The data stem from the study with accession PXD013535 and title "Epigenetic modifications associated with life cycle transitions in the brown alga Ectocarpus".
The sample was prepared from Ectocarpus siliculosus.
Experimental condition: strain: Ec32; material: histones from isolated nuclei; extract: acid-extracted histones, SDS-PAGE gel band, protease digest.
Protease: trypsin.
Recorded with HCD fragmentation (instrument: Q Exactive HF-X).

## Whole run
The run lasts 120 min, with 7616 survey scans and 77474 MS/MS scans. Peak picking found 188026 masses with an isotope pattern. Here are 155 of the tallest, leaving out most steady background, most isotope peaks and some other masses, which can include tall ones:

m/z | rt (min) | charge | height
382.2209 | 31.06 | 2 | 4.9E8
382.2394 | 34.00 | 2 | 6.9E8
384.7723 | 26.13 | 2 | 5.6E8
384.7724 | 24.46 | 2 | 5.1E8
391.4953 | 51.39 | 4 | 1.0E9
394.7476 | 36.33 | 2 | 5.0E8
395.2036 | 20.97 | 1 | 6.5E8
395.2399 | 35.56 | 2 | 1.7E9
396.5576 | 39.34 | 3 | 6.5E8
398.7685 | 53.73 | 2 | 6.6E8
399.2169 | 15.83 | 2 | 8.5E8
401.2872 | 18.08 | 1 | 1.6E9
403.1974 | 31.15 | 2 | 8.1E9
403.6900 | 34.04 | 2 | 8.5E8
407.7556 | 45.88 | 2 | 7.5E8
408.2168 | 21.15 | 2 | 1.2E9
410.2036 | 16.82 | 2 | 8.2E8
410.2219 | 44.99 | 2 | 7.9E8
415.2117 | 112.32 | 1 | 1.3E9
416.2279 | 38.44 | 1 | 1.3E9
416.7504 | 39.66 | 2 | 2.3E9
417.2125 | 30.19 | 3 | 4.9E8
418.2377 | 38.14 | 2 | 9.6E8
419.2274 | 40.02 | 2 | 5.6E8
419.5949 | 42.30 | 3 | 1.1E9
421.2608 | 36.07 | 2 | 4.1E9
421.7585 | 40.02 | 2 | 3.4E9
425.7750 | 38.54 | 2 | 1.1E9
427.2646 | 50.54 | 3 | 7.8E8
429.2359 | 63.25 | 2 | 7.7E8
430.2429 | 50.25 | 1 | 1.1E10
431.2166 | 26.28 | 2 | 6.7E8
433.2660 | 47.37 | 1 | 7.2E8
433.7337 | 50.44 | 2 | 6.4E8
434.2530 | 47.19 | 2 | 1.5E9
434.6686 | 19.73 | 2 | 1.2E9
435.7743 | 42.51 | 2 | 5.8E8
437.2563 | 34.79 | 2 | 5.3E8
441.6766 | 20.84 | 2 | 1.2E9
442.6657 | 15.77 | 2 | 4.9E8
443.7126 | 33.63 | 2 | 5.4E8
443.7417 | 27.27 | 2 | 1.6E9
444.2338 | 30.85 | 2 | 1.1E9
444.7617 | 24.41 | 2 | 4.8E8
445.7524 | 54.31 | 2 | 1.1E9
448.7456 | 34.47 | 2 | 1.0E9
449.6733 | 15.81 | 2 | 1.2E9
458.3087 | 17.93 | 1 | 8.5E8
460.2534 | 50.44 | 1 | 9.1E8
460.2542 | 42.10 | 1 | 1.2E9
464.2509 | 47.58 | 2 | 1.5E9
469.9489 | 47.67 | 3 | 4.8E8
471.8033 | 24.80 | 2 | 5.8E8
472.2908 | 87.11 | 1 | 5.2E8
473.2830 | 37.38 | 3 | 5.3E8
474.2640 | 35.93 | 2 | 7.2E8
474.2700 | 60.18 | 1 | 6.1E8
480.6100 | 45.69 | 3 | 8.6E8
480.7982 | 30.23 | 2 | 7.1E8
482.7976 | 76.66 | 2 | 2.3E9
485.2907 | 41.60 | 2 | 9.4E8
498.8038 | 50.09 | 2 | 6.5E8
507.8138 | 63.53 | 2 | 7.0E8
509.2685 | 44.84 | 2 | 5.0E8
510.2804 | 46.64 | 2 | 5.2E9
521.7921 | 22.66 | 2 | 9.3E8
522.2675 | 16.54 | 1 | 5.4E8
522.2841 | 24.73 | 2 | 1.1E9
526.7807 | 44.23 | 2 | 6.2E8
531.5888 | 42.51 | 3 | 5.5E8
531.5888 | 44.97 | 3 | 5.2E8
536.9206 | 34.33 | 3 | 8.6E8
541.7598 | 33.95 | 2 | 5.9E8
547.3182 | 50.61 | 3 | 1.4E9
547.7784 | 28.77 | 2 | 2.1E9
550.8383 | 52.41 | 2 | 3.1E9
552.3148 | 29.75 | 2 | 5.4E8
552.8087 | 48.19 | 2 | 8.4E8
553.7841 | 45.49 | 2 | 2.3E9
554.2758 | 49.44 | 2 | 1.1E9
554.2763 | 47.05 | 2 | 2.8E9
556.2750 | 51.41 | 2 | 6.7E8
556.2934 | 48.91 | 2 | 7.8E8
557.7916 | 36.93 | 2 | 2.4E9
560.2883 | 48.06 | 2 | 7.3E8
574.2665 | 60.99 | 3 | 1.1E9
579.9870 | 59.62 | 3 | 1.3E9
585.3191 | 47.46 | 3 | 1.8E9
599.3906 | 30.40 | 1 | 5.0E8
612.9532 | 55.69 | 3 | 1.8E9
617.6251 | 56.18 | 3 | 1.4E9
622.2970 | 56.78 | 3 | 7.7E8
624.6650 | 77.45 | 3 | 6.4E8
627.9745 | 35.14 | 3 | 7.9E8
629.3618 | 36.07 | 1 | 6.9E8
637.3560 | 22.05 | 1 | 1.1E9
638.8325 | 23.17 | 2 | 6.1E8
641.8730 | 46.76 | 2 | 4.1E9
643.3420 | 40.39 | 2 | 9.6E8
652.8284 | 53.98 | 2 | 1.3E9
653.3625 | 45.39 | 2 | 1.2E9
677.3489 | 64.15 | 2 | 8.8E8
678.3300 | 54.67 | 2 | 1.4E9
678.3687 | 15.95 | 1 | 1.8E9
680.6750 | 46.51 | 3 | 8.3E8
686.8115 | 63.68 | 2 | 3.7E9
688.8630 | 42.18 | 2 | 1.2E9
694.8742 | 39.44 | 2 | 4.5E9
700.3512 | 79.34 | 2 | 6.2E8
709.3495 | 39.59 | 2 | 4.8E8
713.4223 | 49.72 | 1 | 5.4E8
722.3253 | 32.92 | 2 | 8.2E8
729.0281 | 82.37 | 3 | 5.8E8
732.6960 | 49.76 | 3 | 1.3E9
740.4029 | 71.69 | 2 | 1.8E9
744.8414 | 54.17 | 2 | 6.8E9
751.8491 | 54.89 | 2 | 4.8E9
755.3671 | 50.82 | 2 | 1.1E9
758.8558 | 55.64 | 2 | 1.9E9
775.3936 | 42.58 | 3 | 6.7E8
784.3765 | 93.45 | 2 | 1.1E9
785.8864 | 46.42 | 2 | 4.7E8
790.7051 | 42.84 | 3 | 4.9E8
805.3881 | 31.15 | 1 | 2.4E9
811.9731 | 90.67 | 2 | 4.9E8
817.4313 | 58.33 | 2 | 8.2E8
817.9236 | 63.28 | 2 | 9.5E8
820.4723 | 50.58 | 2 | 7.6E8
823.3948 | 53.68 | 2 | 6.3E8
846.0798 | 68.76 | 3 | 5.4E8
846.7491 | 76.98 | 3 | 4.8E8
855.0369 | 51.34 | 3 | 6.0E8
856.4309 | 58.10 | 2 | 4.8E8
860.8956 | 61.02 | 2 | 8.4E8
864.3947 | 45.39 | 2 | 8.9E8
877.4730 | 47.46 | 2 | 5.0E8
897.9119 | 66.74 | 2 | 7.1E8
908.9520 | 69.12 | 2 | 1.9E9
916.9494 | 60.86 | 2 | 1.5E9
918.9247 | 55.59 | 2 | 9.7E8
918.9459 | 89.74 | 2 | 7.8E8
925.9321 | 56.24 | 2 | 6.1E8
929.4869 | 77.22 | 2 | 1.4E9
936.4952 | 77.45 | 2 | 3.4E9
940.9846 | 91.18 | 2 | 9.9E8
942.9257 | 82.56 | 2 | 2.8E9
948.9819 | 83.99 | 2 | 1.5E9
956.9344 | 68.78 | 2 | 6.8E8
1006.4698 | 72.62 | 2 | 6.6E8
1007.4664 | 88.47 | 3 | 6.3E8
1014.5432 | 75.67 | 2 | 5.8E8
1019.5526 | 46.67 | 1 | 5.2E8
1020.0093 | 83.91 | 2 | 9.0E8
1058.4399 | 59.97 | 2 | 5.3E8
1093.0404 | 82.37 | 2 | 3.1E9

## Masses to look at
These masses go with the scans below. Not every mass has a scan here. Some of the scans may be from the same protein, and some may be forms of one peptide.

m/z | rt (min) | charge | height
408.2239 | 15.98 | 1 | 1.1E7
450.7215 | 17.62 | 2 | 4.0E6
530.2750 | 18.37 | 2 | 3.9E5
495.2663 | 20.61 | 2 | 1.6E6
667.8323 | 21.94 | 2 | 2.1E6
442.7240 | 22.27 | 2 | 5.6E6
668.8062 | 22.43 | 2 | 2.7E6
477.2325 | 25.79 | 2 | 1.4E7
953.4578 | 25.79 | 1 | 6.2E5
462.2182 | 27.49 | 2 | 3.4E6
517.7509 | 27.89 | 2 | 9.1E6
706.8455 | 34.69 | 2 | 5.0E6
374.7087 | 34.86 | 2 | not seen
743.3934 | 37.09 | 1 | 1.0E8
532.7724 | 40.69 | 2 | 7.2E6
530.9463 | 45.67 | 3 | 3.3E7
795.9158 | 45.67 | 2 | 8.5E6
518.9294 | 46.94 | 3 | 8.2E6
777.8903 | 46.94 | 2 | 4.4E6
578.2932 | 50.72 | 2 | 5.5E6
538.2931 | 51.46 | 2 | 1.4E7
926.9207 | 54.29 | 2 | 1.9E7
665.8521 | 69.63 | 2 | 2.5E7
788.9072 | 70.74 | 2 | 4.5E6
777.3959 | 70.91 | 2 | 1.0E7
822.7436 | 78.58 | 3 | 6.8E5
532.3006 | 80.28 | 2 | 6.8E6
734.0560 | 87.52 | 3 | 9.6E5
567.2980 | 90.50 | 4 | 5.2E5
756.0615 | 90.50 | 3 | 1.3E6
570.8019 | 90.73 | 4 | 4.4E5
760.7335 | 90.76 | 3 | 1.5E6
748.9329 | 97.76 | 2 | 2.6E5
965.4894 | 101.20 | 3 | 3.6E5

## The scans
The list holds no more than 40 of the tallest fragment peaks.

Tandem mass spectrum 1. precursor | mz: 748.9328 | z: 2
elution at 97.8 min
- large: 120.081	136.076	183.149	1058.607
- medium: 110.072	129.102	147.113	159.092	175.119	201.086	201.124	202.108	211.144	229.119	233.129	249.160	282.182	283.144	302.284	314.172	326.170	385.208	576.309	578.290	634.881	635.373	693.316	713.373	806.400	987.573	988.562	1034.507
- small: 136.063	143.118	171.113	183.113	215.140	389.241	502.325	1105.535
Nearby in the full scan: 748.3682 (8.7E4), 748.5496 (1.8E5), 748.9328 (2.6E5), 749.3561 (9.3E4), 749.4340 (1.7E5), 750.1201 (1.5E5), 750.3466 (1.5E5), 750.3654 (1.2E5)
Annotated peaks:
m/z 147.113: y1 +K
m/z 389.241: y3 +LE
m/z 502.325: y4 +I
m/z 987.573: y9
m/z 1058.607: y10 +A
m/z 634.881: y12 2+ +PI
m/z 229.119: b2 +LD
m/z 326.170: b3 +P
m/z 129.102: y1-H2O
m/z 201.124: a2
m/z 282.182: int PIA
m/z 314.172: int EAL
m/z 385.208: int EALA
Rank 1: LDPIATEALAILEK (99%)
Source protein: Myosin motor domain-containing protein (Esi_0621_0006, D7G548)

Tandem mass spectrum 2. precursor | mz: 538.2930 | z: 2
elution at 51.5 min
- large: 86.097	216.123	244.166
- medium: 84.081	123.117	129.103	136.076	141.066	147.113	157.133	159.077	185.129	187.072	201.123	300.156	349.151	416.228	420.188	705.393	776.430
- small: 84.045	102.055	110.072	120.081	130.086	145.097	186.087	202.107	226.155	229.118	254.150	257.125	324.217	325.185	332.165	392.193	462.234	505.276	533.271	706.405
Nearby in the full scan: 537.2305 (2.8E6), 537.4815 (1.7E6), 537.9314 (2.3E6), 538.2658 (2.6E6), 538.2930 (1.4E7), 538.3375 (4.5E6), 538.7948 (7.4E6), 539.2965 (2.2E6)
Annotated peaks:
m/z 147.113: y1 +K
m/z 244.166: y2 +P
m/z 705.393: y6
m/z 776.430: y7 +A
m/z 187.072: b2 +AD
m/z 300.156: b3 +L
m/z 129.103: y1-H2O
m/z 130.086: y1-NH3
m/z 226.155: y2-H2O
m/z 159.077: a2
m/z 157.133: int LA-CO
m/z 185.129: int LA
m/z 186.087: int AN
m/z 201.123: int DL-CO
m/z 229.118: int DL
m/z 257.125: int AAN
m/z 349.151: int ANY
m/z 420.188: int AANY
m/z 462.234: int ANYI
m/z 84.081: K-NH3 immonium
m/z 86.097: L/I immonium
m/z 136.076: Y immonium
Rank 1: ADLAANYIPK (99%)
Source protein: Glutathione S-transferase (GST, D7FHE9)

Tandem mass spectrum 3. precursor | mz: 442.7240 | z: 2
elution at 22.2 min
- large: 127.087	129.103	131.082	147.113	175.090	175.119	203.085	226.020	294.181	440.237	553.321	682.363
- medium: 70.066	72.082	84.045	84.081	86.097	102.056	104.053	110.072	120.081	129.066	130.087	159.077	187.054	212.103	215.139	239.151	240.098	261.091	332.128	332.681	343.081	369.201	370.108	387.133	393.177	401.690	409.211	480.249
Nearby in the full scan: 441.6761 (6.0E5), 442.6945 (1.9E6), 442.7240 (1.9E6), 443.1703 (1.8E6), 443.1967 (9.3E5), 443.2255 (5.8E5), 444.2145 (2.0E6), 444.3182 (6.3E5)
Annotated peaks:
m/z 175.119: y1 +R
m/z 369.201: y3 +GH
m/z 440.237: y4 +A
m/z 553.321: y5 +I
m/z 682.363: y6 +E
m/z 203.085: b2 +AM
m/z 332.128: b3 +E
m/z 332.681: y6-H2O 2+
m/z 175.090: a2
m/z 84.045: E-H2O immonium
m/z 86.097: L/I immonium
m/z 102.056: E immonium
m/z 104.053: M immonium
m/z 110.072: H immonium
Rank 1: AMEIAGHR (99%)
Source protein: YbjN domain-containing protein (Esi_0133_0037, D7FJD8)

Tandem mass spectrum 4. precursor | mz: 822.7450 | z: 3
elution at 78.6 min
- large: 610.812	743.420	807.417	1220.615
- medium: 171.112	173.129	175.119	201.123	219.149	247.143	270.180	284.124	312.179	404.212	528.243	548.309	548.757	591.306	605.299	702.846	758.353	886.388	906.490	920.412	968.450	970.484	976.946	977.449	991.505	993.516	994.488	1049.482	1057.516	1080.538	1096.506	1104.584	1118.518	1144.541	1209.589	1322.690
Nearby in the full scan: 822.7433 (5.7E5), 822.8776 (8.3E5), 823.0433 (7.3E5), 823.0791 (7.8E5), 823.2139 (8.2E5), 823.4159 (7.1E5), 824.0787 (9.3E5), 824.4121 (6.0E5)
Annotated peaks:
m/z 175.119: y1 +R
m/z 807.417: y7
m/z 404.212: y7 2+
m/z 970.484: y8 +Y
m/z 1057.516: y9 +S
m/z 1144.541: y10 +S
m/z 1049.482: y18 2+
m/z 171.112: b2 +LG
m/z 270.180: b3 +V
m/z 1096.506: b10
m/z 548.757: b10 2+
m/z 1209.589: b11 +L
m/z 605.299: b11 2+
m/z 743.420: y7-CH4SO
m/z 993.516: y9-CH4SO
m/z 1080.538: y10-CH4SO
m/z 173.129: int LS-CO
m/z 201.123: int LS
Rank 1: LGVVE[+14.0157]C[+57.0215]ASHELLSSYPVM[+15.9949]FAAR (20%); or LGVVEC[+57.0215]ASHE[+14.0157]LLSSYPVM[+15.9949]FAAR (20%)
Source protein: Peptidase M24 domain-containing protein (Esi_0297_0001, D7FVN0), if the peptide is right

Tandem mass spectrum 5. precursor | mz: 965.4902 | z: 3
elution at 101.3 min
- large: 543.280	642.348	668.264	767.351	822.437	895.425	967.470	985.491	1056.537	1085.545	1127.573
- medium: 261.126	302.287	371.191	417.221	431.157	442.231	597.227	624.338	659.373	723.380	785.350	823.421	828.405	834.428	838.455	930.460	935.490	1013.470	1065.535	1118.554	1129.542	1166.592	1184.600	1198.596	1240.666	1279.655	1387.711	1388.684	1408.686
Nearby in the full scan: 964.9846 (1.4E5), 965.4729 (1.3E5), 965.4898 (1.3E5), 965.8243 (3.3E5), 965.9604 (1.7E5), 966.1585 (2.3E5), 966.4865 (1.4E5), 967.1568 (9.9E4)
Annotated peaks:
m/z 659.373: y7
m/z 822.437: y8 +Y
m/z 985.491: y9 +Y
m/z 1056.537: y10 +A
m/z 1127.573: y11 +A
m/z 1240.666: y12 +L
m/z 1387.711: y13 +M[+15.9949]
m/z 371.191: b4
m/z 642.348: b7 +VAT
m/z 838.455: b9 +PV
m/z 1408.686: b15
m/z 967.470: y9-H2O
m/z 828.405: y16-NH3 2+
m/z 1118.554: y22-NH3 2+
m/z 624.338: b7-H2O
m/z 261.126: int M[+15.9949]L
Rank 1: VGVDVATPVTGPEADVM[+15.9949]LAAYYAAEVAAK (90%)
Source protein: Peptidase M24 domain-containing protein (Esi_0297_0001, D7FVN0)

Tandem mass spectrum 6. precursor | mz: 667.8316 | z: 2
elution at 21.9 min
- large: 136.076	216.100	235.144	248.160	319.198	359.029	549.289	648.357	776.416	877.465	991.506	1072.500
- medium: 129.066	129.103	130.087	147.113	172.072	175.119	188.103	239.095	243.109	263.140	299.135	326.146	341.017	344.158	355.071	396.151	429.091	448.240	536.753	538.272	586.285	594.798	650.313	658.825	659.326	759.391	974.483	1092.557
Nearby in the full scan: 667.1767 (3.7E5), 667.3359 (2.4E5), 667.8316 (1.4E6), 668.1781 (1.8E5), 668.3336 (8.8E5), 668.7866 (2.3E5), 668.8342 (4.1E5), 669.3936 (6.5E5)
Annotated peaks:
m/z 147.113: y1 +K
m/z 248.160: y2 +T
m/z 319.198: y3 +A
m/z 448.240: y4 +E
m/z 549.289: y5 +T
m/z 648.357: y6 +V
m/z 776.416: y7 +Q
m/z 877.465: y8 +T
m/z 991.506: y9 +N
m/z 1092.557: y10 +T
m/z 129.066: b2 +AG
m/z 243.109: b3 +N
m/z 344.158: b4 +T
m/z 129.103: y1-H2O
m/z 130.087: y1-NH3
m/z 759.391: y7-NH3
m/z 974.483: y9-NH3
m/z 538.272: y10-NH3 2+
m/z 594.798: y11-H2O 2+
m/z 326.146: b4-H2O
m/z 658.825: prec-H2O 2+
m/z 172.072: int GN
m/z 188.103: int NT-CO
m/z 216.100: int NT
m/z 659.326: prec-H2O 2+ 13C
Rank 1: AGNTNTQVTEATK (99%)
Source protein: Peptidase M24 domain-containing protein (Esi_0297_0001, D7FVN0)

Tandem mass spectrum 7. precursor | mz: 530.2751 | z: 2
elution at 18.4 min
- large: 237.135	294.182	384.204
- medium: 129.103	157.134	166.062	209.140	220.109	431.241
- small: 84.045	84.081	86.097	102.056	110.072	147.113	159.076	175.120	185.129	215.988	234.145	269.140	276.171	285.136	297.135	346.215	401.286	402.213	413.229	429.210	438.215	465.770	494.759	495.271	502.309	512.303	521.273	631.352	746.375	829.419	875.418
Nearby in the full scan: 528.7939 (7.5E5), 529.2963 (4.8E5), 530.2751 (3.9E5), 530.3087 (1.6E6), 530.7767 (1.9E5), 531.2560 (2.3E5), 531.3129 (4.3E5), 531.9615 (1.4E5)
Annotated peaks:
m/z 175.120: y1 +R
m/z 502.309: y4 +KQA
m/z 631.352: y5 +E
m/z 746.375: y6 +D
m/z 875.418: y7 +E
m/z 438.215: y7 2+
m/z 494.759: y8 2+ +L
m/z 185.129: b2 +AL
m/z 429.210: y7-H2O 2+
m/z 157.134: a2
m/z 521.273: prec-H2O 2+
m/z 84.045: E-H2O immonium
m/z 84.081: K-NH3 immonium
m/z 86.097: L/I immonium
m/z 102.056: E immonium
Rank 1: ALEDEKQAR (90%)
Source protein: Peptidase M24 domain-containing protein (Esi_0297_0001, D7FVN0)

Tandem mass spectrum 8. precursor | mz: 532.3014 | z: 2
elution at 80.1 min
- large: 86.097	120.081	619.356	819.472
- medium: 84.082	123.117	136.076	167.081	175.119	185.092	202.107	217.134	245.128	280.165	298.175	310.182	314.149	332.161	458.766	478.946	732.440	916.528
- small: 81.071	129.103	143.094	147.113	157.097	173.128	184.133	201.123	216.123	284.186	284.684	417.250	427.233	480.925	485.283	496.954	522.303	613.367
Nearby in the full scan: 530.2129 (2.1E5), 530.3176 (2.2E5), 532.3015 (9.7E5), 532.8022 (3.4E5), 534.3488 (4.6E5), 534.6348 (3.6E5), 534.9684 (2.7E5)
Annotated peaks:
m/z 175.119: y1 +R
m/z 522.303: y4 +FSL
m/z 619.356: y5 +P
m/z 310.182: y5 2+
m/z 732.440: y6 +L
m/z 819.472: y7 +S
m/z 916.528: y8 +P
m/z 458.766: y8 2+
m/z 245.128: b2 +FP
m/z 332.161: b3 +S
m/z 314.149: b3-H2O
m/z 427.233: b4-H2O
m/z 217.134: a2
m/z 157.097: int PS-CO
m/z 167.081: int PS-H2O
m/z 173.128: int SL-CO
m/z 185.092: int PS
m/z 201.123: int SL
m/z 280.165: int PSL-H2O
m/z 298.175: int PSL
m/z 86.097: L/I immonium
m/z 120.081: F immonium
Rank 1: FPSLPFSLR (99%)
Source protein: Peptidase M24 domain-containing protein (Esi_0297_0001, D7FVN0)

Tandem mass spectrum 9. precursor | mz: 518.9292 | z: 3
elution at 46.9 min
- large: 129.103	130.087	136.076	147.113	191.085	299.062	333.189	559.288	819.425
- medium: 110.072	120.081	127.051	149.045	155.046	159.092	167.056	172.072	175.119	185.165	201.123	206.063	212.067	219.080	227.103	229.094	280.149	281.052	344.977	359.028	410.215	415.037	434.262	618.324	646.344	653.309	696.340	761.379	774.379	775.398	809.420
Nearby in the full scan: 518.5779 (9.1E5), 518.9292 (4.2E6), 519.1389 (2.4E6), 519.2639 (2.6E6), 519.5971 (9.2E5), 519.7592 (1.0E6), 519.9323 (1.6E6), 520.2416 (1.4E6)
Annotated peaks:
m/z 147.113: y1 +K
m/z 333.189: y2 +W
m/z 559.288: y4 +PE
m/z 280.149: y4 2+
m/z 774.379: y6 +SQ
m/z 172.072: b2 +GN
m/z 129.103: y1-H2O
m/z 130.087: y1-NH3
m/z 155.046: b2-NH3
m/z 110.072: H immonium
m/z 159.092: W immonium
Rank 1: GNM[+15.9949]VHILSQPEWK (90%)
Source protein: YbjN domain-containing protein (Esi_0133_0037, D7FJD8)

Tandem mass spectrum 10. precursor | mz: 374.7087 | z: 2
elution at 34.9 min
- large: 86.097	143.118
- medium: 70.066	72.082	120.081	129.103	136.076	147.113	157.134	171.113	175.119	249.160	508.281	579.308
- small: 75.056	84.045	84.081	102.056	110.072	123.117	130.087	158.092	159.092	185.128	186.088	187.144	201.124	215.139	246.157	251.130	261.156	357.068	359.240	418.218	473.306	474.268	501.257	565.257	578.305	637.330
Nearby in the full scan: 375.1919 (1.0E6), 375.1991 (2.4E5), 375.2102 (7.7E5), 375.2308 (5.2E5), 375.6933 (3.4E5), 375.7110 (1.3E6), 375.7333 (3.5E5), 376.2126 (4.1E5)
Annotated peaks: none made
Rank 1: unidentified

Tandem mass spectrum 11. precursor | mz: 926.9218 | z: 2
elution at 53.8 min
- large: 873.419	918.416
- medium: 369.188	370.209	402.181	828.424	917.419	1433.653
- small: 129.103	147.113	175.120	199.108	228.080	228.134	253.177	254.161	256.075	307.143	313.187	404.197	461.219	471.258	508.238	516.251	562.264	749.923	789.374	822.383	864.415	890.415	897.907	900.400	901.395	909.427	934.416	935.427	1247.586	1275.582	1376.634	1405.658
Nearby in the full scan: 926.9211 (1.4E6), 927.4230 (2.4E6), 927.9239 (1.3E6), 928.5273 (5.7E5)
Annotated peaks:
m/z 147.113: y1 +K
m/z 370.209: b4
m/z 129.103: y1-H2O
m/z 918.416: prec-NH3 2+
Rank 1: AAVQEM[+15.9949]GEDADELAM[+15.9949]LK (60%)
Source protein: Uncharacterized protein (Esi_0161_0016, D7FLT0), if the peptide is right

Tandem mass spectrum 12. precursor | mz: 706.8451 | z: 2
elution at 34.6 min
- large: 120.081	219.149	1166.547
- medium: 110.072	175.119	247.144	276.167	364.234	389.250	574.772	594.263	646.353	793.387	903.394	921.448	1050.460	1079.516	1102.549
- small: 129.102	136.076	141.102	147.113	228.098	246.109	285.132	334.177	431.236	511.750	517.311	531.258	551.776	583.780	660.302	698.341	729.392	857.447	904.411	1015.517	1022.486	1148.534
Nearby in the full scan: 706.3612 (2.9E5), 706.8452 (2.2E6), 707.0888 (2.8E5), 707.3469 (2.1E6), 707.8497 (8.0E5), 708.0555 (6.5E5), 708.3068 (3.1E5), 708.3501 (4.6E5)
Annotated peaks:
m/z 175.119: y1 +R
m/z 276.167: y2 +T
m/z 389.250: y3 +I
m/z 517.311: y4 +Q
m/z 646.353: y5 +E
m/z 793.387: y6 +M[+15.9949]
m/z 921.448: y7 +Q
m/z 1022.486: y8 +T
m/z 511.750: y8 2+
m/z 1079.516: y9 +G
m/z 1166.547: y10 +S
m/z 583.780: y10 2+
m/z 247.144: b2 +FV
m/z 334.177: b3 +S
m/z 729.392: y6-CH4SO
m/z 857.447: y7-CH4SO
m/z 1015.517: y9-CH4SO
m/z 531.258: y9-H2O 2+
m/z 1102.549: y10-CH4SO
m/z 1148.534: y10-H2O
m/z 551.776: y10-CH4SO 2+
m/z 574.772: y10-H2O 2+
m/z 219.149: a2
m/z 228.098: int SGT-H2O
m/z 246.109: int SGT
m/z 120.081: F immonium
Rank 1: FVSGTQM[+15.9949]EQITR (99%)
Source protein: Peptidase M24 domain-containing protein (Esi_0297_0001, D7FVN0)
Probable co-eluting peptide: LLHFNEGGDAGQR (2+, m/z 707.35): b3 364.234, y4 431.236, y7 660.302, y9 903.394, y10 1050.460

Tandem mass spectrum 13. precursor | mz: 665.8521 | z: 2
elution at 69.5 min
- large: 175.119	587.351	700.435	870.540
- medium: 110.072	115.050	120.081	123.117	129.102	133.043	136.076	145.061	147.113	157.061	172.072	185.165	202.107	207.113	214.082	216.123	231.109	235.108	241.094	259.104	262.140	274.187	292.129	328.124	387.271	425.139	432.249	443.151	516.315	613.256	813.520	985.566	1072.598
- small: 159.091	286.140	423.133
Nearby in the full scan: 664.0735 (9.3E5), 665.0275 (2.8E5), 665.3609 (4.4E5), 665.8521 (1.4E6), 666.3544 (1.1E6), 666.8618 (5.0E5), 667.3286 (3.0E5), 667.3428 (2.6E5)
Annotated peaks:
m/z 175.119: y1 +R
m/z 274.187: y2 +V
m/z 387.271: y3 +I
m/z 516.315: y4 +E
m/z 587.351: y5 +A
m/z 700.435: y6 +L
m/z 813.520: y7 +L
m/z 870.540: y8 +G
m/z 985.566: y9 +D
m/z 1072.598: y10 +S
m/z 115.050: b2 +GG
m/z 172.072: b3 +G
m/z 259.104: b4 +S
m/z 241.094: b4-H2O
m/z 328.124: b5-H2O
m/z 443.151: b6-H2O
m/z 613.256: b8-H2O
m/z 231.109: a4
m/z 145.061: int GS
m/z 286.140: int DGL
Rank 1: GGGSSDGLLAEIVR (99%)
Source protein: YbjN domain-containing protein (Esi_0133_0037, D7FJD8)

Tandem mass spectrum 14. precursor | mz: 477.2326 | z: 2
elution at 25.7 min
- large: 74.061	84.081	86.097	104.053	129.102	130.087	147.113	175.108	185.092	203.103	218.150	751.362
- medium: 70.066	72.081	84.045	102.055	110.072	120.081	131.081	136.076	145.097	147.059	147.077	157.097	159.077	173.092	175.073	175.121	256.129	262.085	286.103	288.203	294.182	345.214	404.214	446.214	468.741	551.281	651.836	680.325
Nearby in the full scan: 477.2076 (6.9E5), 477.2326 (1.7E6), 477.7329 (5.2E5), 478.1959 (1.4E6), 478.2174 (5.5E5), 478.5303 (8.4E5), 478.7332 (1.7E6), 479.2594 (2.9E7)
Annotated peaks:
m/z 147.113: y1 +K
m/z 218.150: y2 +A
m/z 404.214: y4 +GE
m/z 551.281: y5 +F
m/z 680.325: y6 +E
m/z 751.362: y7 +A
m/z 203.103: b2 +TT
m/z 129.102: y1-H2O
m/z 130.087: y1-NH3
m/z 185.092: b2-H2O
m/z 256.129: b3-H2O
m/z 74.061: a1
m/z 175.108: a2
m/z 145.097: int TA-CO
m/z 173.092: int TA
m/z 84.045: E-H2O immonium
m/z 84.081: K-NH3 immonium
m/z 102.055: E immonium
m/z 120.081: F immonium
Rank 1: TTAEFGEAK (99%)
Source protein: YbjN domain-containing protein (Esi_0133_0037, D7FJD8)

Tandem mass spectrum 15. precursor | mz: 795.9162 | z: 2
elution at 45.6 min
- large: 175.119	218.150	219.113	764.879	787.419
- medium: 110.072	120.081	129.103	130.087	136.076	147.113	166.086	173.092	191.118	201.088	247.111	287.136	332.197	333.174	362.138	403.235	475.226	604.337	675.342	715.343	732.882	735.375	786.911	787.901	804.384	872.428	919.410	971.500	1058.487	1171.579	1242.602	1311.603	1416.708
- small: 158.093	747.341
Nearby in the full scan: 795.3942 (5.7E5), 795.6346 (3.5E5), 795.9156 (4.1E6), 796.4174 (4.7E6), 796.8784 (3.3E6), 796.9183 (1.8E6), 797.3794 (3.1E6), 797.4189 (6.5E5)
Annotated peaks:
m/z 175.119: y1 +R
m/z 675.342: y6
m/z 804.384: y7 +E
m/z 919.410: y8 +D
m/z 219.113: b2 +AF
m/z 332.197: b3 +I
m/z 403.235: b4 +A
m/z 1416.708: b13
m/z 158.093: y1-NH3
m/z 287.136: y2-NH3
m/z 1058.487: y9-NH3
m/z 1171.579: y10-NH3
m/z 1242.602: y11-NH3
m/z 191.118: a2
m/z 786.911: prec-H2O 2+
m/z 173.092: int AE-CO
m/z 201.088: int AE
m/z 120.081: F immonium
m/z 787.419: prec-H2O 2+ 13C
Rank 1: AFIAIRDENVSAER (99%)
Source protein: YbjN domain-containing protein (Esi_0133_0037, D7FJD8)
Probable co-eluting peptide: VM[+15.9949]DLM[+15.9949]VHMATVDAK (2+, m/z 796.88): y1 147.113, y2 218.150, b2 247.111, y3 333.174, b3 362.138, b4 475.226, y7 735.375, y8 872.428, y9 971.500

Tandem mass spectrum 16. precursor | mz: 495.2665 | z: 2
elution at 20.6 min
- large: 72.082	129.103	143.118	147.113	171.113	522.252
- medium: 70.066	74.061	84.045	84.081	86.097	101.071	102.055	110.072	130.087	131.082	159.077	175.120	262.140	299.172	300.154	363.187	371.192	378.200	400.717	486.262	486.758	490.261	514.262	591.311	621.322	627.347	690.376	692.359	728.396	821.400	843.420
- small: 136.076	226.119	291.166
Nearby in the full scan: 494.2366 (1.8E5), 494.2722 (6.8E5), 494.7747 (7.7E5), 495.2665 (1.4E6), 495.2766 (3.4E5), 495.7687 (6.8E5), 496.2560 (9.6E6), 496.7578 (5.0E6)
Annotated peaks:
m/z 147.113: y1 +K
m/z 262.140: y2 +D
m/z 363.187: y3 +T
m/z 514.262: b4
m/z 627.347: b5 +I
m/z 728.396: b6 +T
m/z 843.420: b7 +D
m/z 129.103: y1-H2O
m/z 130.087: y1-NH3
m/z 486.262: prec-H2O 2+
m/z 486.758: prec-NH3 2+
m/z 72.082: V immonium
m/z 74.061: T immonium
m/z 84.045: E-H2O immonium
m/z 84.081: K-NH3 immonium
m/z 86.097: L/I immonium
m/z 102.055: E immonium
Rank 1: RVEEITDK (99%)
Source protein: Uncharacterized protein (Esi_0161_0016, D7FLT0)
Probable co-eluting peptide: AVEAVGSSSGK (2+, m/z 496.26): b2 171.113, y3 291.166, b3 300.154, b4 371.192, y4 378.200, y6 522.252, y7 621.322, y8 692.359, y9 821.400

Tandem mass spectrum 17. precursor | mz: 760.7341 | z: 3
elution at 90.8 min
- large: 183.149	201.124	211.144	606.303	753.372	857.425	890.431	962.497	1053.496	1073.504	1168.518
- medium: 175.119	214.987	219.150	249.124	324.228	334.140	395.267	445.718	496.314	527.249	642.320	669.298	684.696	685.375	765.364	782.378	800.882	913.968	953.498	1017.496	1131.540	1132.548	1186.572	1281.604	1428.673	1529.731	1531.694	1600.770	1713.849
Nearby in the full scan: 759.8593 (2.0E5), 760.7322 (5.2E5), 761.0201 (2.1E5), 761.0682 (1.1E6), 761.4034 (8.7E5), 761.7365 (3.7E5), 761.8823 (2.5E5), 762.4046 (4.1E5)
Annotated peaks:
m/z 175.119: y1 +R
m/z 606.303: y5
m/z 753.372: y6 +F
m/z 890.431: y7 +H
m/z 445.718: y7 2+
m/z 1053.496: y8 +Y
m/z 527.249: y8 2+
m/z 1168.518: y9 +D
m/z 1281.604: y10 +L
m/z 1428.673: y11 +F
m/z 1529.731: y12 +T
m/z 765.364: y12 2+
m/z 1600.770: y13 +A
m/z 800.882: y13 2+
m/z 1713.849: y14 +L
m/z 857.425: y14 2+
m/z 913.968: y15 2+ +I
m/z 962.497: y16 2+ +P
m/z 684.696: y17 3+ +K
m/z 201.124: a2
m/z 183.149: int PI-CO
m/z 211.144: int PI
m/z 249.124: int TF
m/z 324.228: int PIL
m/z 395.267: int PILA
m/z 496.314: int PILAT
Rank 1: DIKPILATFLDYHFSC[+71.0371]GLR (70%)
Source protein: YbjN domain-containing protein (Esi_0133_0037, D7FJD8), if the peptide is right

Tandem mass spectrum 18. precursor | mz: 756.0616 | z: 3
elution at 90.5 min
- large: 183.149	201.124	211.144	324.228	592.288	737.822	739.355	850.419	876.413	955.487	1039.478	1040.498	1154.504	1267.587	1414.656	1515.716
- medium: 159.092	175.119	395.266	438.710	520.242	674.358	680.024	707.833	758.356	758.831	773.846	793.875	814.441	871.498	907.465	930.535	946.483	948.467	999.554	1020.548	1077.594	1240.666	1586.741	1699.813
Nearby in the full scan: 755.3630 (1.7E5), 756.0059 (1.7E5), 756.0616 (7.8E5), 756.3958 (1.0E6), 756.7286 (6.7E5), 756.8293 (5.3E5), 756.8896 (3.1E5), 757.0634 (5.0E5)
Annotated peaks:
m/z 175.119: y1 +R
m/z 592.288: y5
m/z 739.355: y6 +F
m/z 876.413: y7 +H
m/z 438.710: y7 2+
m/z 1039.478: y8 +Y
m/z 520.242: y8 2+
m/z 1154.504: y9 +D
m/z 1267.587: y10 +L
m/z 1414.656: y11 +F
m/z 707.833: y11 2+
m/z 1515.716: y12 +T
m/z 758.356: y12 2+
m/z 1586.741: y13 +A
m/z 793.875: y13 2+
m/z 1699.813: y14 +L
m/z 850.419: y14 2+
m/z 955.487: y16 2+ +PI
m/z 680.024: y17 3+ +K
m/z 946.483: y16-H2O 2+
m/z 201.124: a2
m/z 183.149: int PI-CO
m/z 211.144: int PI
m/z 324.228: int PIL
m/z 395.266: int PILA
Rank 1: DIKPILATFLDYHFSC[+57.0215]GLR (99%)
Source protein: YbjN domain-containing protein (Esi_0133_0037, D7FJD8)

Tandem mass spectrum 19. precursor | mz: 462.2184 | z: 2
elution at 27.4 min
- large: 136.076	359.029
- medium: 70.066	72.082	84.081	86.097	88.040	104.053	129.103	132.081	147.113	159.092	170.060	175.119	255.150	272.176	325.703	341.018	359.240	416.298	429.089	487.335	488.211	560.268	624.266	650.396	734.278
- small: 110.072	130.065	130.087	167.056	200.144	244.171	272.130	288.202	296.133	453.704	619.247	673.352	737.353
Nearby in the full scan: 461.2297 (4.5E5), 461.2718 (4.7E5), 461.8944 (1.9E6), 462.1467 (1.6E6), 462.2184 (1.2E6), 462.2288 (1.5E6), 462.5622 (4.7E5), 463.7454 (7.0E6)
Annotated peaks:
m/z 147.113: y1 +K
m/z 624.266: y5
m/z 737.353: y6 +L
m/z 129.103: y1-H2O
m/z 130.087: y1-NH3
m/z 560.268: y5-CH4SO
m/z 673.352: y6-CH4SO
m/z 272.176: a2
m/z 453.704: prec-NH3 2+
m/z 84.081: K-NH3 immonium
m/z 86.097: L/I immonium
m/z 104.053: M immonium
m/z 159.092: W immonium
Rank 1: WLSNM[+15.9949]EK (99%)
Source protein: Glutathione S-transferase (GST, D7FHE9)
Probable co-eluting peptide: TRDDMDYALRK (3+, m/z 461.89): y3 416.298, y4 487.335, b4 488.211, b5 619.247, y5 650.396, b6 734.278

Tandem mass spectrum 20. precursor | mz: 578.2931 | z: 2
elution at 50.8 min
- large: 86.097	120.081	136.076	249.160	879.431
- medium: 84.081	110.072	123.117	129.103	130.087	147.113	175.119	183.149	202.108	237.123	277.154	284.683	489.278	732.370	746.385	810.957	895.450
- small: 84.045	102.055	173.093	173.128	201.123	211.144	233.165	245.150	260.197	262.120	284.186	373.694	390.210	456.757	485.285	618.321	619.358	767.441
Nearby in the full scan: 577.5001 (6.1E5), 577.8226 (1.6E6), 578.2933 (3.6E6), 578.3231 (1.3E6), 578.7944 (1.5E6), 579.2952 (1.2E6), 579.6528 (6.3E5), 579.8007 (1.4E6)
Annotated peaks:
m/z 175.119: y1 +R
m/z 390.210: y3 +NT
m/z 489.278: y4 +V
m/z 618.321: y5 +E
m/z 732.370: y6 +N
m/z 879.431: y7 +F
m/z 277.154: b2 +YL
m/z 249.160: a2
m/z 262.120: int FN
m/z 84.045: E-H2O immonium
m/z 86.097: L/I immonium
m/z 102.055: E immonium
m/z 120.081: F immonium
m/z 136.076: Y immonium
Rank 1: YLFNEVNTR (99%)
Source protein: Peptidase M24 domain-containing protein (Esi_0297_0001, D7FVN0)

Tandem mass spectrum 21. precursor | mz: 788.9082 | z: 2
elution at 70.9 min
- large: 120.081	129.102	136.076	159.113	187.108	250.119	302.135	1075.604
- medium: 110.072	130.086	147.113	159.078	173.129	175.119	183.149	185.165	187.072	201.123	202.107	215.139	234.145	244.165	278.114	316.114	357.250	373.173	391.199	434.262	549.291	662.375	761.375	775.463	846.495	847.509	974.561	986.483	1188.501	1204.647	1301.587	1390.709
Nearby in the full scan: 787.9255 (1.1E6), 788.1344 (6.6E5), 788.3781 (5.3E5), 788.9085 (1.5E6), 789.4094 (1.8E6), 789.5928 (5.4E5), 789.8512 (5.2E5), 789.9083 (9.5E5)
Annotated peaks:
m/z 147.113: y1 +K
m/z 234.145: y2 +S
m/z 434.262: y4 +TV
m/z 549.291: y5 +D
m/z 662.375: y6 +L
m/z 775.463: y7 +I
m/z 846.495: y8 +A
m/z 974.561: y9 +Q
m/z 1075.604: y10 +T
m/z 1204.647: y11 +E
m/z 1390.709: y13 +DA
m/z 187.108: b2 +SV
m/z 302.135: b3 +D
m/z 373.173: b4 +A
m/z 129.102: y1-H2O
m/z 130.086: y1-NH3
m/z 159.113: a2
m/z 159.078: int DA-CO
m/z 173.129: int TV-CO
m/z 187.072: int DA
m/z 201.123: int TV
m/z 316.114: int DAE
Rank 1: SVDAETQAILDTVSK (99%)
Source protein: Peptidase M24 domain-containing protein (Esi_0297_0001, D7FVN0)

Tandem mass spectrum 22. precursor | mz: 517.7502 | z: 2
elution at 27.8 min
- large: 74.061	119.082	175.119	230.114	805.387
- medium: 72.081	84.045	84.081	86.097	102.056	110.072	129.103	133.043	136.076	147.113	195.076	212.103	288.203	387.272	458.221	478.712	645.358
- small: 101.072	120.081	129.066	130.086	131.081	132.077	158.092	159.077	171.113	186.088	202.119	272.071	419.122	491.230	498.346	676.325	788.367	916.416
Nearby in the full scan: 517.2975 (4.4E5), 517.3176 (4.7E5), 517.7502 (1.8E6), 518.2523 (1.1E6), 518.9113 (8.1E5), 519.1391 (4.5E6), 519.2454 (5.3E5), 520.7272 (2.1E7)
Annotated peaks:
m/z 175.119: y1 +R
m/z 288.203: y2 +L
m/z 387.272: y3 +V
m/z 645.358: y5 +EE
m/z 805.387: y6 +C[+57.0215]
m/z 230.114: b2 +TQ
m/z 158.092: y1-NH3
m/z 788.367: y6-NH3
m/z 916.416: y7-NH3
m/z 458.221: y7-H2O 2+
m/z 212.103: b2-H2O
m/z 74.061: a1
m/z 202.119: a2
m/z 419.122: int C[+57.0215]EE
m/z 72.081: V immonium
m/z 84.045: E-H2O immonium
m/z 86.097: L/I immonium
m/z 101.072: Q immonium
m/z 102.056: E immonium
m/z 133.043: C(cam) immonium
Rank 1: TQC[+57.0215]EEVLR (99%)
Source protein: YbjN domain-containing protein (Esi_0133_0037, D7FJD8)

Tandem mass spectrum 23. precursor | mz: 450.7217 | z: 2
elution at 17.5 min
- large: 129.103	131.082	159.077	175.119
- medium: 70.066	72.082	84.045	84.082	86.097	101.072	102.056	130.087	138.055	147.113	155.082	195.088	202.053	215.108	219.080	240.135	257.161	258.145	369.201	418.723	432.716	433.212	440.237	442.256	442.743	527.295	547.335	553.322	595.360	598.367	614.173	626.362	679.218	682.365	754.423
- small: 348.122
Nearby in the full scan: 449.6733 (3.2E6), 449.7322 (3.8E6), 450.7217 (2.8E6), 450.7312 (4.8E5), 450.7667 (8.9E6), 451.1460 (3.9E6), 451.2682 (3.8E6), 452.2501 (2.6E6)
Relative to scan 3, this peptide measures about 16.00 Da heavier. The peaks in common include that scan's y1, y3, y4, y5 and y6. Shifted by that mass: that scan's b2 to 219.080, b3 to 348.122.
Annotated peaks:
m/z 175.119: y1 +R
m/z 369.201: y3 +GH
m/z 440.237: y4 +A
m/z 553.322: y5 +I
m/z 682.365: y6 +E
m/z 219.080: b2 +AM[+15.9949]
m/z 348.122: b3 +E
m/z 155.082: b2-CH4SO
m/z 418.723: prec-CH4SO 2+
m/z 84.045: E-H2O immonium
m/z 86.097: L/I immonium
m/z 102.056: E immonium
Rank 1: AM[+15.9949]EIAGHR (99%)
Source protein: YbjN domain-containing protein (Esi_0133_0037, D7FJD8)

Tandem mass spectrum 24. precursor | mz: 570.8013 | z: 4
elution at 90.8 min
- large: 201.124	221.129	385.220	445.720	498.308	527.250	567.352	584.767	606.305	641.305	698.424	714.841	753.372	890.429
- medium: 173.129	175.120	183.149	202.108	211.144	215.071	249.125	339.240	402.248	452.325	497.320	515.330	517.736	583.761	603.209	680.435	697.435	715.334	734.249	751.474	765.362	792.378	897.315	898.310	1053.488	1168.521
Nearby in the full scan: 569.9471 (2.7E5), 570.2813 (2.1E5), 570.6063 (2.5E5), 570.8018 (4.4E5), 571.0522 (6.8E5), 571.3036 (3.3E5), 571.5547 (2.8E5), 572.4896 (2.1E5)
Relative to scan 18, this peptide measures about 14.01 Da heavier. Shared peaks include that scan's y1. Shifted by that mass, divided by the ion's charge: that scan's y5 to 606.305, y6 to 753.372, y7 to 890.429, y7 2+ to 445.720, y8 to 1053.488.
Annotated peaks:
m/z 175.120: y1 +R
m/z 606.305: y5
m/z 753.372: y6 +F
m/z 890.429: y7 +H
m/z 445.720: y7 2+
m/z 1053.488: y8 +Y
m/z 527.250: y8 2+
m/z 1168.521: y9 +D
m/z 584.767: y9 2+
m/z 641.305: y10 2+ +L
m/z 714.841: y11 2+ +F
m/z 765.362: y12 2+ +T
m/z 567.352: b5
m/z 680.435: b6 +L
m/z 751.474: b7 +A
m/z 792.378: y13-NH3 2+
m/z 201.124: a2
m/z 183.149: int PI-CO
m/z 211.144: int PI
m/z 221.129: int TF-CO
m/z 249.125: int TF
m/z 339.240: int IKP
m/z 452.325: int IKPI
Rank 1: DIKPILATFLDYHFSC[+71.0371]GLR (70%)
Source protein: YbjN domain-containing protein (Esi_0133_0037, D7FJD8), if the peptide is right

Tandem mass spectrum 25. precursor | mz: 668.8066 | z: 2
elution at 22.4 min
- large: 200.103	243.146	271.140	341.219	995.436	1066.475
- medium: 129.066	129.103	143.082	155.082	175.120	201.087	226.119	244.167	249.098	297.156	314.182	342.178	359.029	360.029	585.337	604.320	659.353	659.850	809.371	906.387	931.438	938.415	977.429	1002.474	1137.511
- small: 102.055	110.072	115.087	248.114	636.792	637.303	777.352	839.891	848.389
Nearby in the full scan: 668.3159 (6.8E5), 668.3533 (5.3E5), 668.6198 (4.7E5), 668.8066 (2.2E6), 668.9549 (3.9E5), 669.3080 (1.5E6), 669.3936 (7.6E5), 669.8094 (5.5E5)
Annotated peaks:
m/z 809.371: y7
m/z 938.415: y8 +E
m/z 995.436: y9 +G
m/z 1066.475: y10 +A
m/z 1137.511: y11 +A
m/z 129.066: b2 +AG
m/z 200.103: b3 +A
m/z 271.140: b4 +A
m/z 342.178: b5 +A
m/z 201.087: y2-H2O
m/z 931.438: y9-CH4SO
m/z 977.429: y9-H2O
m/z 1002.474: y10-CH4SO
m/z 243.146: a4
m/z 314.182: a5
m/z 115.087: int AA-CO
m/z 143.082: int AA
m/z 244.167: int TK[+14.0157]
m/z 102.055: E immonium
Rank 1: AGAAAGETK[+14.0157]AM[+15.9949]EEA (25%); or AGAAAGETKAM[+15.9949]E[+14.0157]EA (10%)
Source protein: Peptidase M24 domain-containing protein (Esi_0297_0001, D7FVN0), if the peptide is right

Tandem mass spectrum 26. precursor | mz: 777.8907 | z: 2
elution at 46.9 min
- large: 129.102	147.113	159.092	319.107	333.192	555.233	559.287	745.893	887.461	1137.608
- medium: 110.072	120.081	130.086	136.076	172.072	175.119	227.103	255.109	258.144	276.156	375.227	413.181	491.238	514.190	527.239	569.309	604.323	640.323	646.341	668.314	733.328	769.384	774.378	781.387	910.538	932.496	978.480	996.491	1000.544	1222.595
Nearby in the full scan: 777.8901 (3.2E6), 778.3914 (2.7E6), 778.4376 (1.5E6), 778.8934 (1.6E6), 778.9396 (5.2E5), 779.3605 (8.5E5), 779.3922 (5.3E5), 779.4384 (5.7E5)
The same neutral mass as scan 9, at another charge and at about the same time. The peaks in common include that scan's b2, y1, y2, y4 and y6.
Annotated peaks:
m/z 147.113: y1 +K
m/z 333.192: y2 +W
m/z 559.287: y4 +PE
m/z 774.378: y6 +SQ
m/z 887.461: y7 +L
m/z 1000.544: y8 +I
m/z 1137.608: y9 +H
m/z 569.309: y9 2+
m/z 172.072: b2 +GN
m/z 319.107: b3 +M[+15.9949]
m/z 555.233: b5 +VH
m/z 668.314: b6 +I
m/z 996.491: b9 +LSQ
m/z 1222.595: b11 +PE
m/z 129.102: y1-H2O
m/z 130.086: y1-NH3
m/z 255.109: b3-CH4SO
m/z 491.238: b5-CH4SO
m/z 604.323: b6-CH4SO
m/z 932.496: b9-CH4SO
m/z 978.480: b9-H2O
m/z 527.239: a5
m/z 640.323: a6
m/z 745.893: prec-CH4SO 2+
m/z 769.384: prec-NH3 2+
m/z 227.103: int PE
m/z 413.181: int PEW
m/z 110.072: H immonium
m/z 159.092: W immonium
Rank 1: GNM[+15.9949]VHILSQPEWK (99%)
Source protein: YbjN domain-containing protein (Esi_0133_0037, D7FJD8)

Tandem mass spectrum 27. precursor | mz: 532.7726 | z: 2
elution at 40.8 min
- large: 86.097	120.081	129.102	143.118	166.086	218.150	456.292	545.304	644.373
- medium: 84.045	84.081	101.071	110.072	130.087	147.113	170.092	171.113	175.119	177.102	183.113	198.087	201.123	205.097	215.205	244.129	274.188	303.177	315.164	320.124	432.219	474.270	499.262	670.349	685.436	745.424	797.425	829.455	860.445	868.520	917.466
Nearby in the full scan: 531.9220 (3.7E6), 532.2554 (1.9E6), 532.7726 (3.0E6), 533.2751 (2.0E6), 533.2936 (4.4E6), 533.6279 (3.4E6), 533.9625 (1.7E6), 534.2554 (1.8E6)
Annotated peaks:
m/z 175.119: y1 +R
m/z 303.177: y2 +Q
m/z 432.219: y3 +E
m/z 545.304: y4 +I
m/z 644.373: y5 +V
m/z 745.424: y6 +T
m/z 860.445: y7 +D
m/z 917.466: y8 +G
m/z 205.097: b2 +FG
m/z 320.124: b3 +D
m/z 177.102: a2
m/z 183.113: int TV-H2O
m/z 201.123: int TV
m/z 84.045: E-H2O immonium
m/z 86.097: L/I immonium
m/z 101.071: Q immonium
m/z 120.081: F immonium
Rank 1: FGDTVIEQR (99%)
Source protein: Peptidase M24 domain-containing protein (Esi_0297_0001, D7FVN0)

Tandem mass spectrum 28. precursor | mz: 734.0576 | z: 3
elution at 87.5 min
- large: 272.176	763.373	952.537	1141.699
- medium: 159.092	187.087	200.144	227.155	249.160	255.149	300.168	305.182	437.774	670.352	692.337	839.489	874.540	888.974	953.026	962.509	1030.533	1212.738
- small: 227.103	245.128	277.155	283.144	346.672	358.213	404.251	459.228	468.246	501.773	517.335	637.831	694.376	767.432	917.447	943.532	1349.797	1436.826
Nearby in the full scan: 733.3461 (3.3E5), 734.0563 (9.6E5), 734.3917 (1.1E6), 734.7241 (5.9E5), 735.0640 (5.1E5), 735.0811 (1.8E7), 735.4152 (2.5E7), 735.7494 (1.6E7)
Annotated peaks:
m/z 767.432: y13 2+
m/z 888.974: y15 2+ +NE
m/z 962.509: y16 2+ +F
m/z 277.155: b2 +YL
m/z 358.213: y3-NH3
m/z 249.160: a2
Rank 1: YLFNEVNTRFPSLPFSLR (60%)
Source protein: Peptidase M24 domain-containing protein (Esi_0297_0001, D7FVN0), if the peptide is right

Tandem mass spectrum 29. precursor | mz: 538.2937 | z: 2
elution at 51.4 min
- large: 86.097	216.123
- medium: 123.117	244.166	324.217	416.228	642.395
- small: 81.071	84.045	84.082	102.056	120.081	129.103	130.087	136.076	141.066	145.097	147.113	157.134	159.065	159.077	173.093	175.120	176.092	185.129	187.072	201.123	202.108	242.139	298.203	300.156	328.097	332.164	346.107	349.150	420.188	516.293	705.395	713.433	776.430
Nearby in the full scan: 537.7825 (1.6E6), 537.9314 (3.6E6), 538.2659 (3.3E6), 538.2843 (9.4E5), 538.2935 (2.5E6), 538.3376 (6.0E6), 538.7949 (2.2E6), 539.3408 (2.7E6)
The same precursor as scan 2 and at about the same time. Recurring here: scan 2's b2, b3, y1, y2, y6 and y7.
Annotated peaks:
m/z 147.113: y1 +K
m/z 244.166: y2 +P
m/z 705.395: y6
m/z 776.430: y7 +A
m/z 187.072: b2 +AD
m/z 300.156: b3 +L
m/z 129.103: y1-H2O
m/z 130.087: y1-NH3
m/z 159.077: a2
m/z 349.150: int ANY
m/z 420.188: int AANY
m/z 84.082: K-NH3 immonium
m/z 86.097: L/I immonium
m/z 136.076: Y immonium
Rank 1: ADLAANYIPK (99%)
Source protein: Glutathione S-transferase (GST, D7FHE9)

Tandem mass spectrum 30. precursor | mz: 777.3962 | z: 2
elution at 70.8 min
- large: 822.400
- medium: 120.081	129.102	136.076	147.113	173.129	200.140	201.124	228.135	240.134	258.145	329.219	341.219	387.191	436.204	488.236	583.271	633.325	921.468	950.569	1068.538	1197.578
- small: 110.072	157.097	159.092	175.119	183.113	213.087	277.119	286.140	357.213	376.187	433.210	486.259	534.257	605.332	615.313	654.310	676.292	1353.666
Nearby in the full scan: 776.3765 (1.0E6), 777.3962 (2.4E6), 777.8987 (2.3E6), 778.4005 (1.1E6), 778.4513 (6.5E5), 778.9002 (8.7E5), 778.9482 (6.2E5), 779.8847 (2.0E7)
Annotated peaks:
m/z 147.113: y1 +K
m/z 436.204: y4 +SSD
m/z 583.271: y5 +F
m/z 654.310: y6 +A
m/z 822.400: y8 +PA
m/z 921.468: y9 +V
m/z 1068.538: y10 +F
m/z 1197.578: y11 +E
m/z 1353.666: y13 +GV
m/z 201.124: b2 +VT
m/z 258.145: b3 +G
m/z 357.213: b4 +V
m/z 486.259: b5 +E
m/z 633.325: b6 +F
m/z 129.102: y1-H2O
m/z 183.113: b2-H2O
m/z 240.134: b3-H2O
m/z 615.313: b6-H2O
m/z 173.129: a2
m/z 329.219: a4
m/z 605.332: a6
m/z 157.097: int GV
m/z 277.119: int EF
m/z 286.140: int GVE
m/z 376.187: int VEF
m/z 433.210: int GVEF
m/z 120.081: F immonium
Rank 1: VTGVEFVPAAFSSDK (99%)
Source protein: Peptidase M24 domain-containing protein (Esi_0297_0001, D7FVN0)

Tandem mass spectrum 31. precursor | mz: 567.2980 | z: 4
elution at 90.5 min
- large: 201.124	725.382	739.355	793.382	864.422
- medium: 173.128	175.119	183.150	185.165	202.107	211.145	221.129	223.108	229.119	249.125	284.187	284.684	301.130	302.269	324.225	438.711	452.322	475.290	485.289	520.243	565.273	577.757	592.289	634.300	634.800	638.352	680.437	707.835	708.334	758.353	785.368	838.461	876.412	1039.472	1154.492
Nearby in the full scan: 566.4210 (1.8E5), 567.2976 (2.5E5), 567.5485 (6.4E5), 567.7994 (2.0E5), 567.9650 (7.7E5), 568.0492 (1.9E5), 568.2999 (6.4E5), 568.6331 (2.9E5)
Same neutral mass as scan 18, at another charge and at about the same time. The peaks in common include scan 18's y6, y7, y7 2+, y8, y8 2+, y9, y11 2+ and y12 2+.
Annotated peaks:
m/z 175.119: y1 +R
m/z 592.289: y5
m/z 739.355: y6 +F
m/z 876.412: y7 +H
m/z 438.711: y7 2+
m/z 1039.472: y8 +Y
m/z 520.243: y8 2+
m/z 1154.492: y9 +D
m/z 577.757: y9 2+
m/z 634.300: y10 2+ +L
m/z 707.835: y11 2+ +F
m/z 758.353: y12 2+ +T
m/z 229.119: b2 +DI
m/z 680.437: b6
m/z 785.368: y13-NH3 2+
m/z 201.124: a2
m/z 183.150: int PI-CO
m/z 211.145: int PI
m/z 221.129: int TF-CO
m/z 249.125: int TF
m/z 301.130: int YH
m/z 452.322: int IKPI
m/z 634.800: y10 2+ 13C
m/z 708.334: y11 2+ 13C
Rank 1: DIKPILATFLDYHFSC[+57.0215]GLR (99%)
Source protein: YbjN domain-containing protein (Esi_0133_0037, D7FJD8)

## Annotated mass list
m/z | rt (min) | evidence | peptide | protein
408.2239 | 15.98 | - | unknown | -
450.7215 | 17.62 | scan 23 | AM[+15.9949]EIAGHR | YbjN domain-containing protein (D7FJD8)
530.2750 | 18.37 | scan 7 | ALEDEKQAR | Peptidase M24 domain-containing protein (D7FVN0)
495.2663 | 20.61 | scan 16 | RVEEITDK | Uncharacterized protein (D7FLT0)
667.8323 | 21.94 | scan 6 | AGNTNTQVTEATK | Peptidase M24 domain-containing protein (D7FVN0)
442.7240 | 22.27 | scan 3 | AMEIAGHR | YbjN domain-containing protein (D7FJD8)
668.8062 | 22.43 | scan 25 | AGAAAGETK[+14.0157]AM[+15.9949]EEA (only a guess) | Peptidase M24 domain-containing protein (D7FVN0), if the peptide is right
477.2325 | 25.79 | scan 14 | TTAEFGEAK | YbjN domain-containing protein (D7FJD8)
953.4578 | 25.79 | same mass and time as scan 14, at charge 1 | TTAEFGEAK | YbjN domain-containing protein (D7FJD8)
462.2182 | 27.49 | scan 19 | WLSNM[+15.9949]EK | GST
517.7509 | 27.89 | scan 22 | TQC[+57.0215]EEVLR | YbjN domain-containing protein (D7FJD8)
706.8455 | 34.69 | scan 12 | FVSGTQM[+15.9949]EQITR | Peptidase M24 domain-containing protein (D7FVN0)
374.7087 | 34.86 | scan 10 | unknown | -
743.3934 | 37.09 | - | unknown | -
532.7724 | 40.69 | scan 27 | FGDTVIEQR | Peptidase M24 domain-containing protein (D7FVN0)
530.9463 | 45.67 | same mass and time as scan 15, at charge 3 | AFIAIRDENVSAER | YbjN domain-containing protein (D7FJD8)
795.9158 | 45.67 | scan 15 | AFIAIRDENVSAER | YbjN domain-containing protein (D7FJD8)
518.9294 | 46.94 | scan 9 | GNM[+15.9949]VHILSQPEWK | YbjN domain-containing protein (D7FJD8)
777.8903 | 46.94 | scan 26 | GNM[+15.9949]VHILSQPEWK | YbjN domain-containing protein (D7FJD8)
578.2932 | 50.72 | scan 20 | YLFNEVNTR | Peptidase M24 domain-containing protein (D7FVN0)
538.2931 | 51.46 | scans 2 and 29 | ADLAANYIPK | GST
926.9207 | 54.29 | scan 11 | AAVQEM[+15.9949]GEDADELAM[+15.9949]LK (uncertain) | Uncharacterized protein (D7FLT0), if the peptide is right
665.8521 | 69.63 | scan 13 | GGGSSDGLLAEIVR | YbjN domain-containing protein (D7FJD8)
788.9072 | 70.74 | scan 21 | SVDAETQAILDTVSK | Peptidase M24 domain-containing protein (D7FVN0)
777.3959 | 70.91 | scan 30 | VTGVEFVPAAFSSDK | Peptidase M24 domain-containing protein (D7FVN0)
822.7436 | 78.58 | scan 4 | LGVVE[+14.0157]C[+57.0215]ASHELLSSYPVM[+15.9949]FAAR (only a guess) | Peptidase M24 domain-containing protein (D7FVN0), if the peptide is right
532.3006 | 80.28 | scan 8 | FPSLPFSLR | Peptidase M24 domain-containing protein (D7FVN0)
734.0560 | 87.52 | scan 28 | YLFNEVNTRFPSLPFSLR (uncertain) | Peptidase M24 domain-containing protein (D7FVN0), if the peptide is right
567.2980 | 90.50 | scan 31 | DIKPILATFLDYHFSC[+57.0215]GLR | YbjN domain-containing protein (D7FJD8)
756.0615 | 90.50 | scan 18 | DIKPILATFLDYHFSC[+57.0215]GLR | YbjN domain-containing protein (D7FJD8)
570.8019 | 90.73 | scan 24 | DIKPILATFLDYHFSC[+71.0371]GLR (uncertain) | YbjN domain-containing protein (D7FJD8), if the peptide is right
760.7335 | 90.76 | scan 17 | DIKPILATFLDYHFSC[+71.0371]GLR (uncertain) | YbjN domain-containing protein (D7FJD8), if the peptide is right
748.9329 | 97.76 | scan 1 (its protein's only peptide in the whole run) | LDPIATEALAILEK | Myosin motor domain-containing protein (D7G548) (rests on one peptide)
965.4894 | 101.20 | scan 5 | VGVDVATPVTGPEADVM[+15.9949]LAAYYAAEVAAK | Peptidase M24 domain-containing protein (D7FVN0)

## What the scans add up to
- Scans 2, 19 and 29: 2 peptides of Glutathione S-transferase (GST, D7FHE9). These scans cover residues 28-44 of its 113 residues.
- Scans 3, 9, 13, 14, 15, 18, 22, 23, 26 and 31: 7 peptides of YbjN domain-containing protein (Esi_0133_0037, D7FJD8). These scans cover residues 6-13, 55-67, 106-133 and 137-172 of its 176 residues. Scans 17 and 24 may belong here too.
- Scans 5, 6, 7, 8, 12, 20, 21, 27 and 30: 9 peptides of Peptidase M24 domain-containing protein (Esi_0297_0001, D7FVN0). These scans cover residues 66-74, 147-175, 179-191, 201-212, 279-305 and 348-377 of its 401 residues. Scans 4, 25 and 28 may belong here too.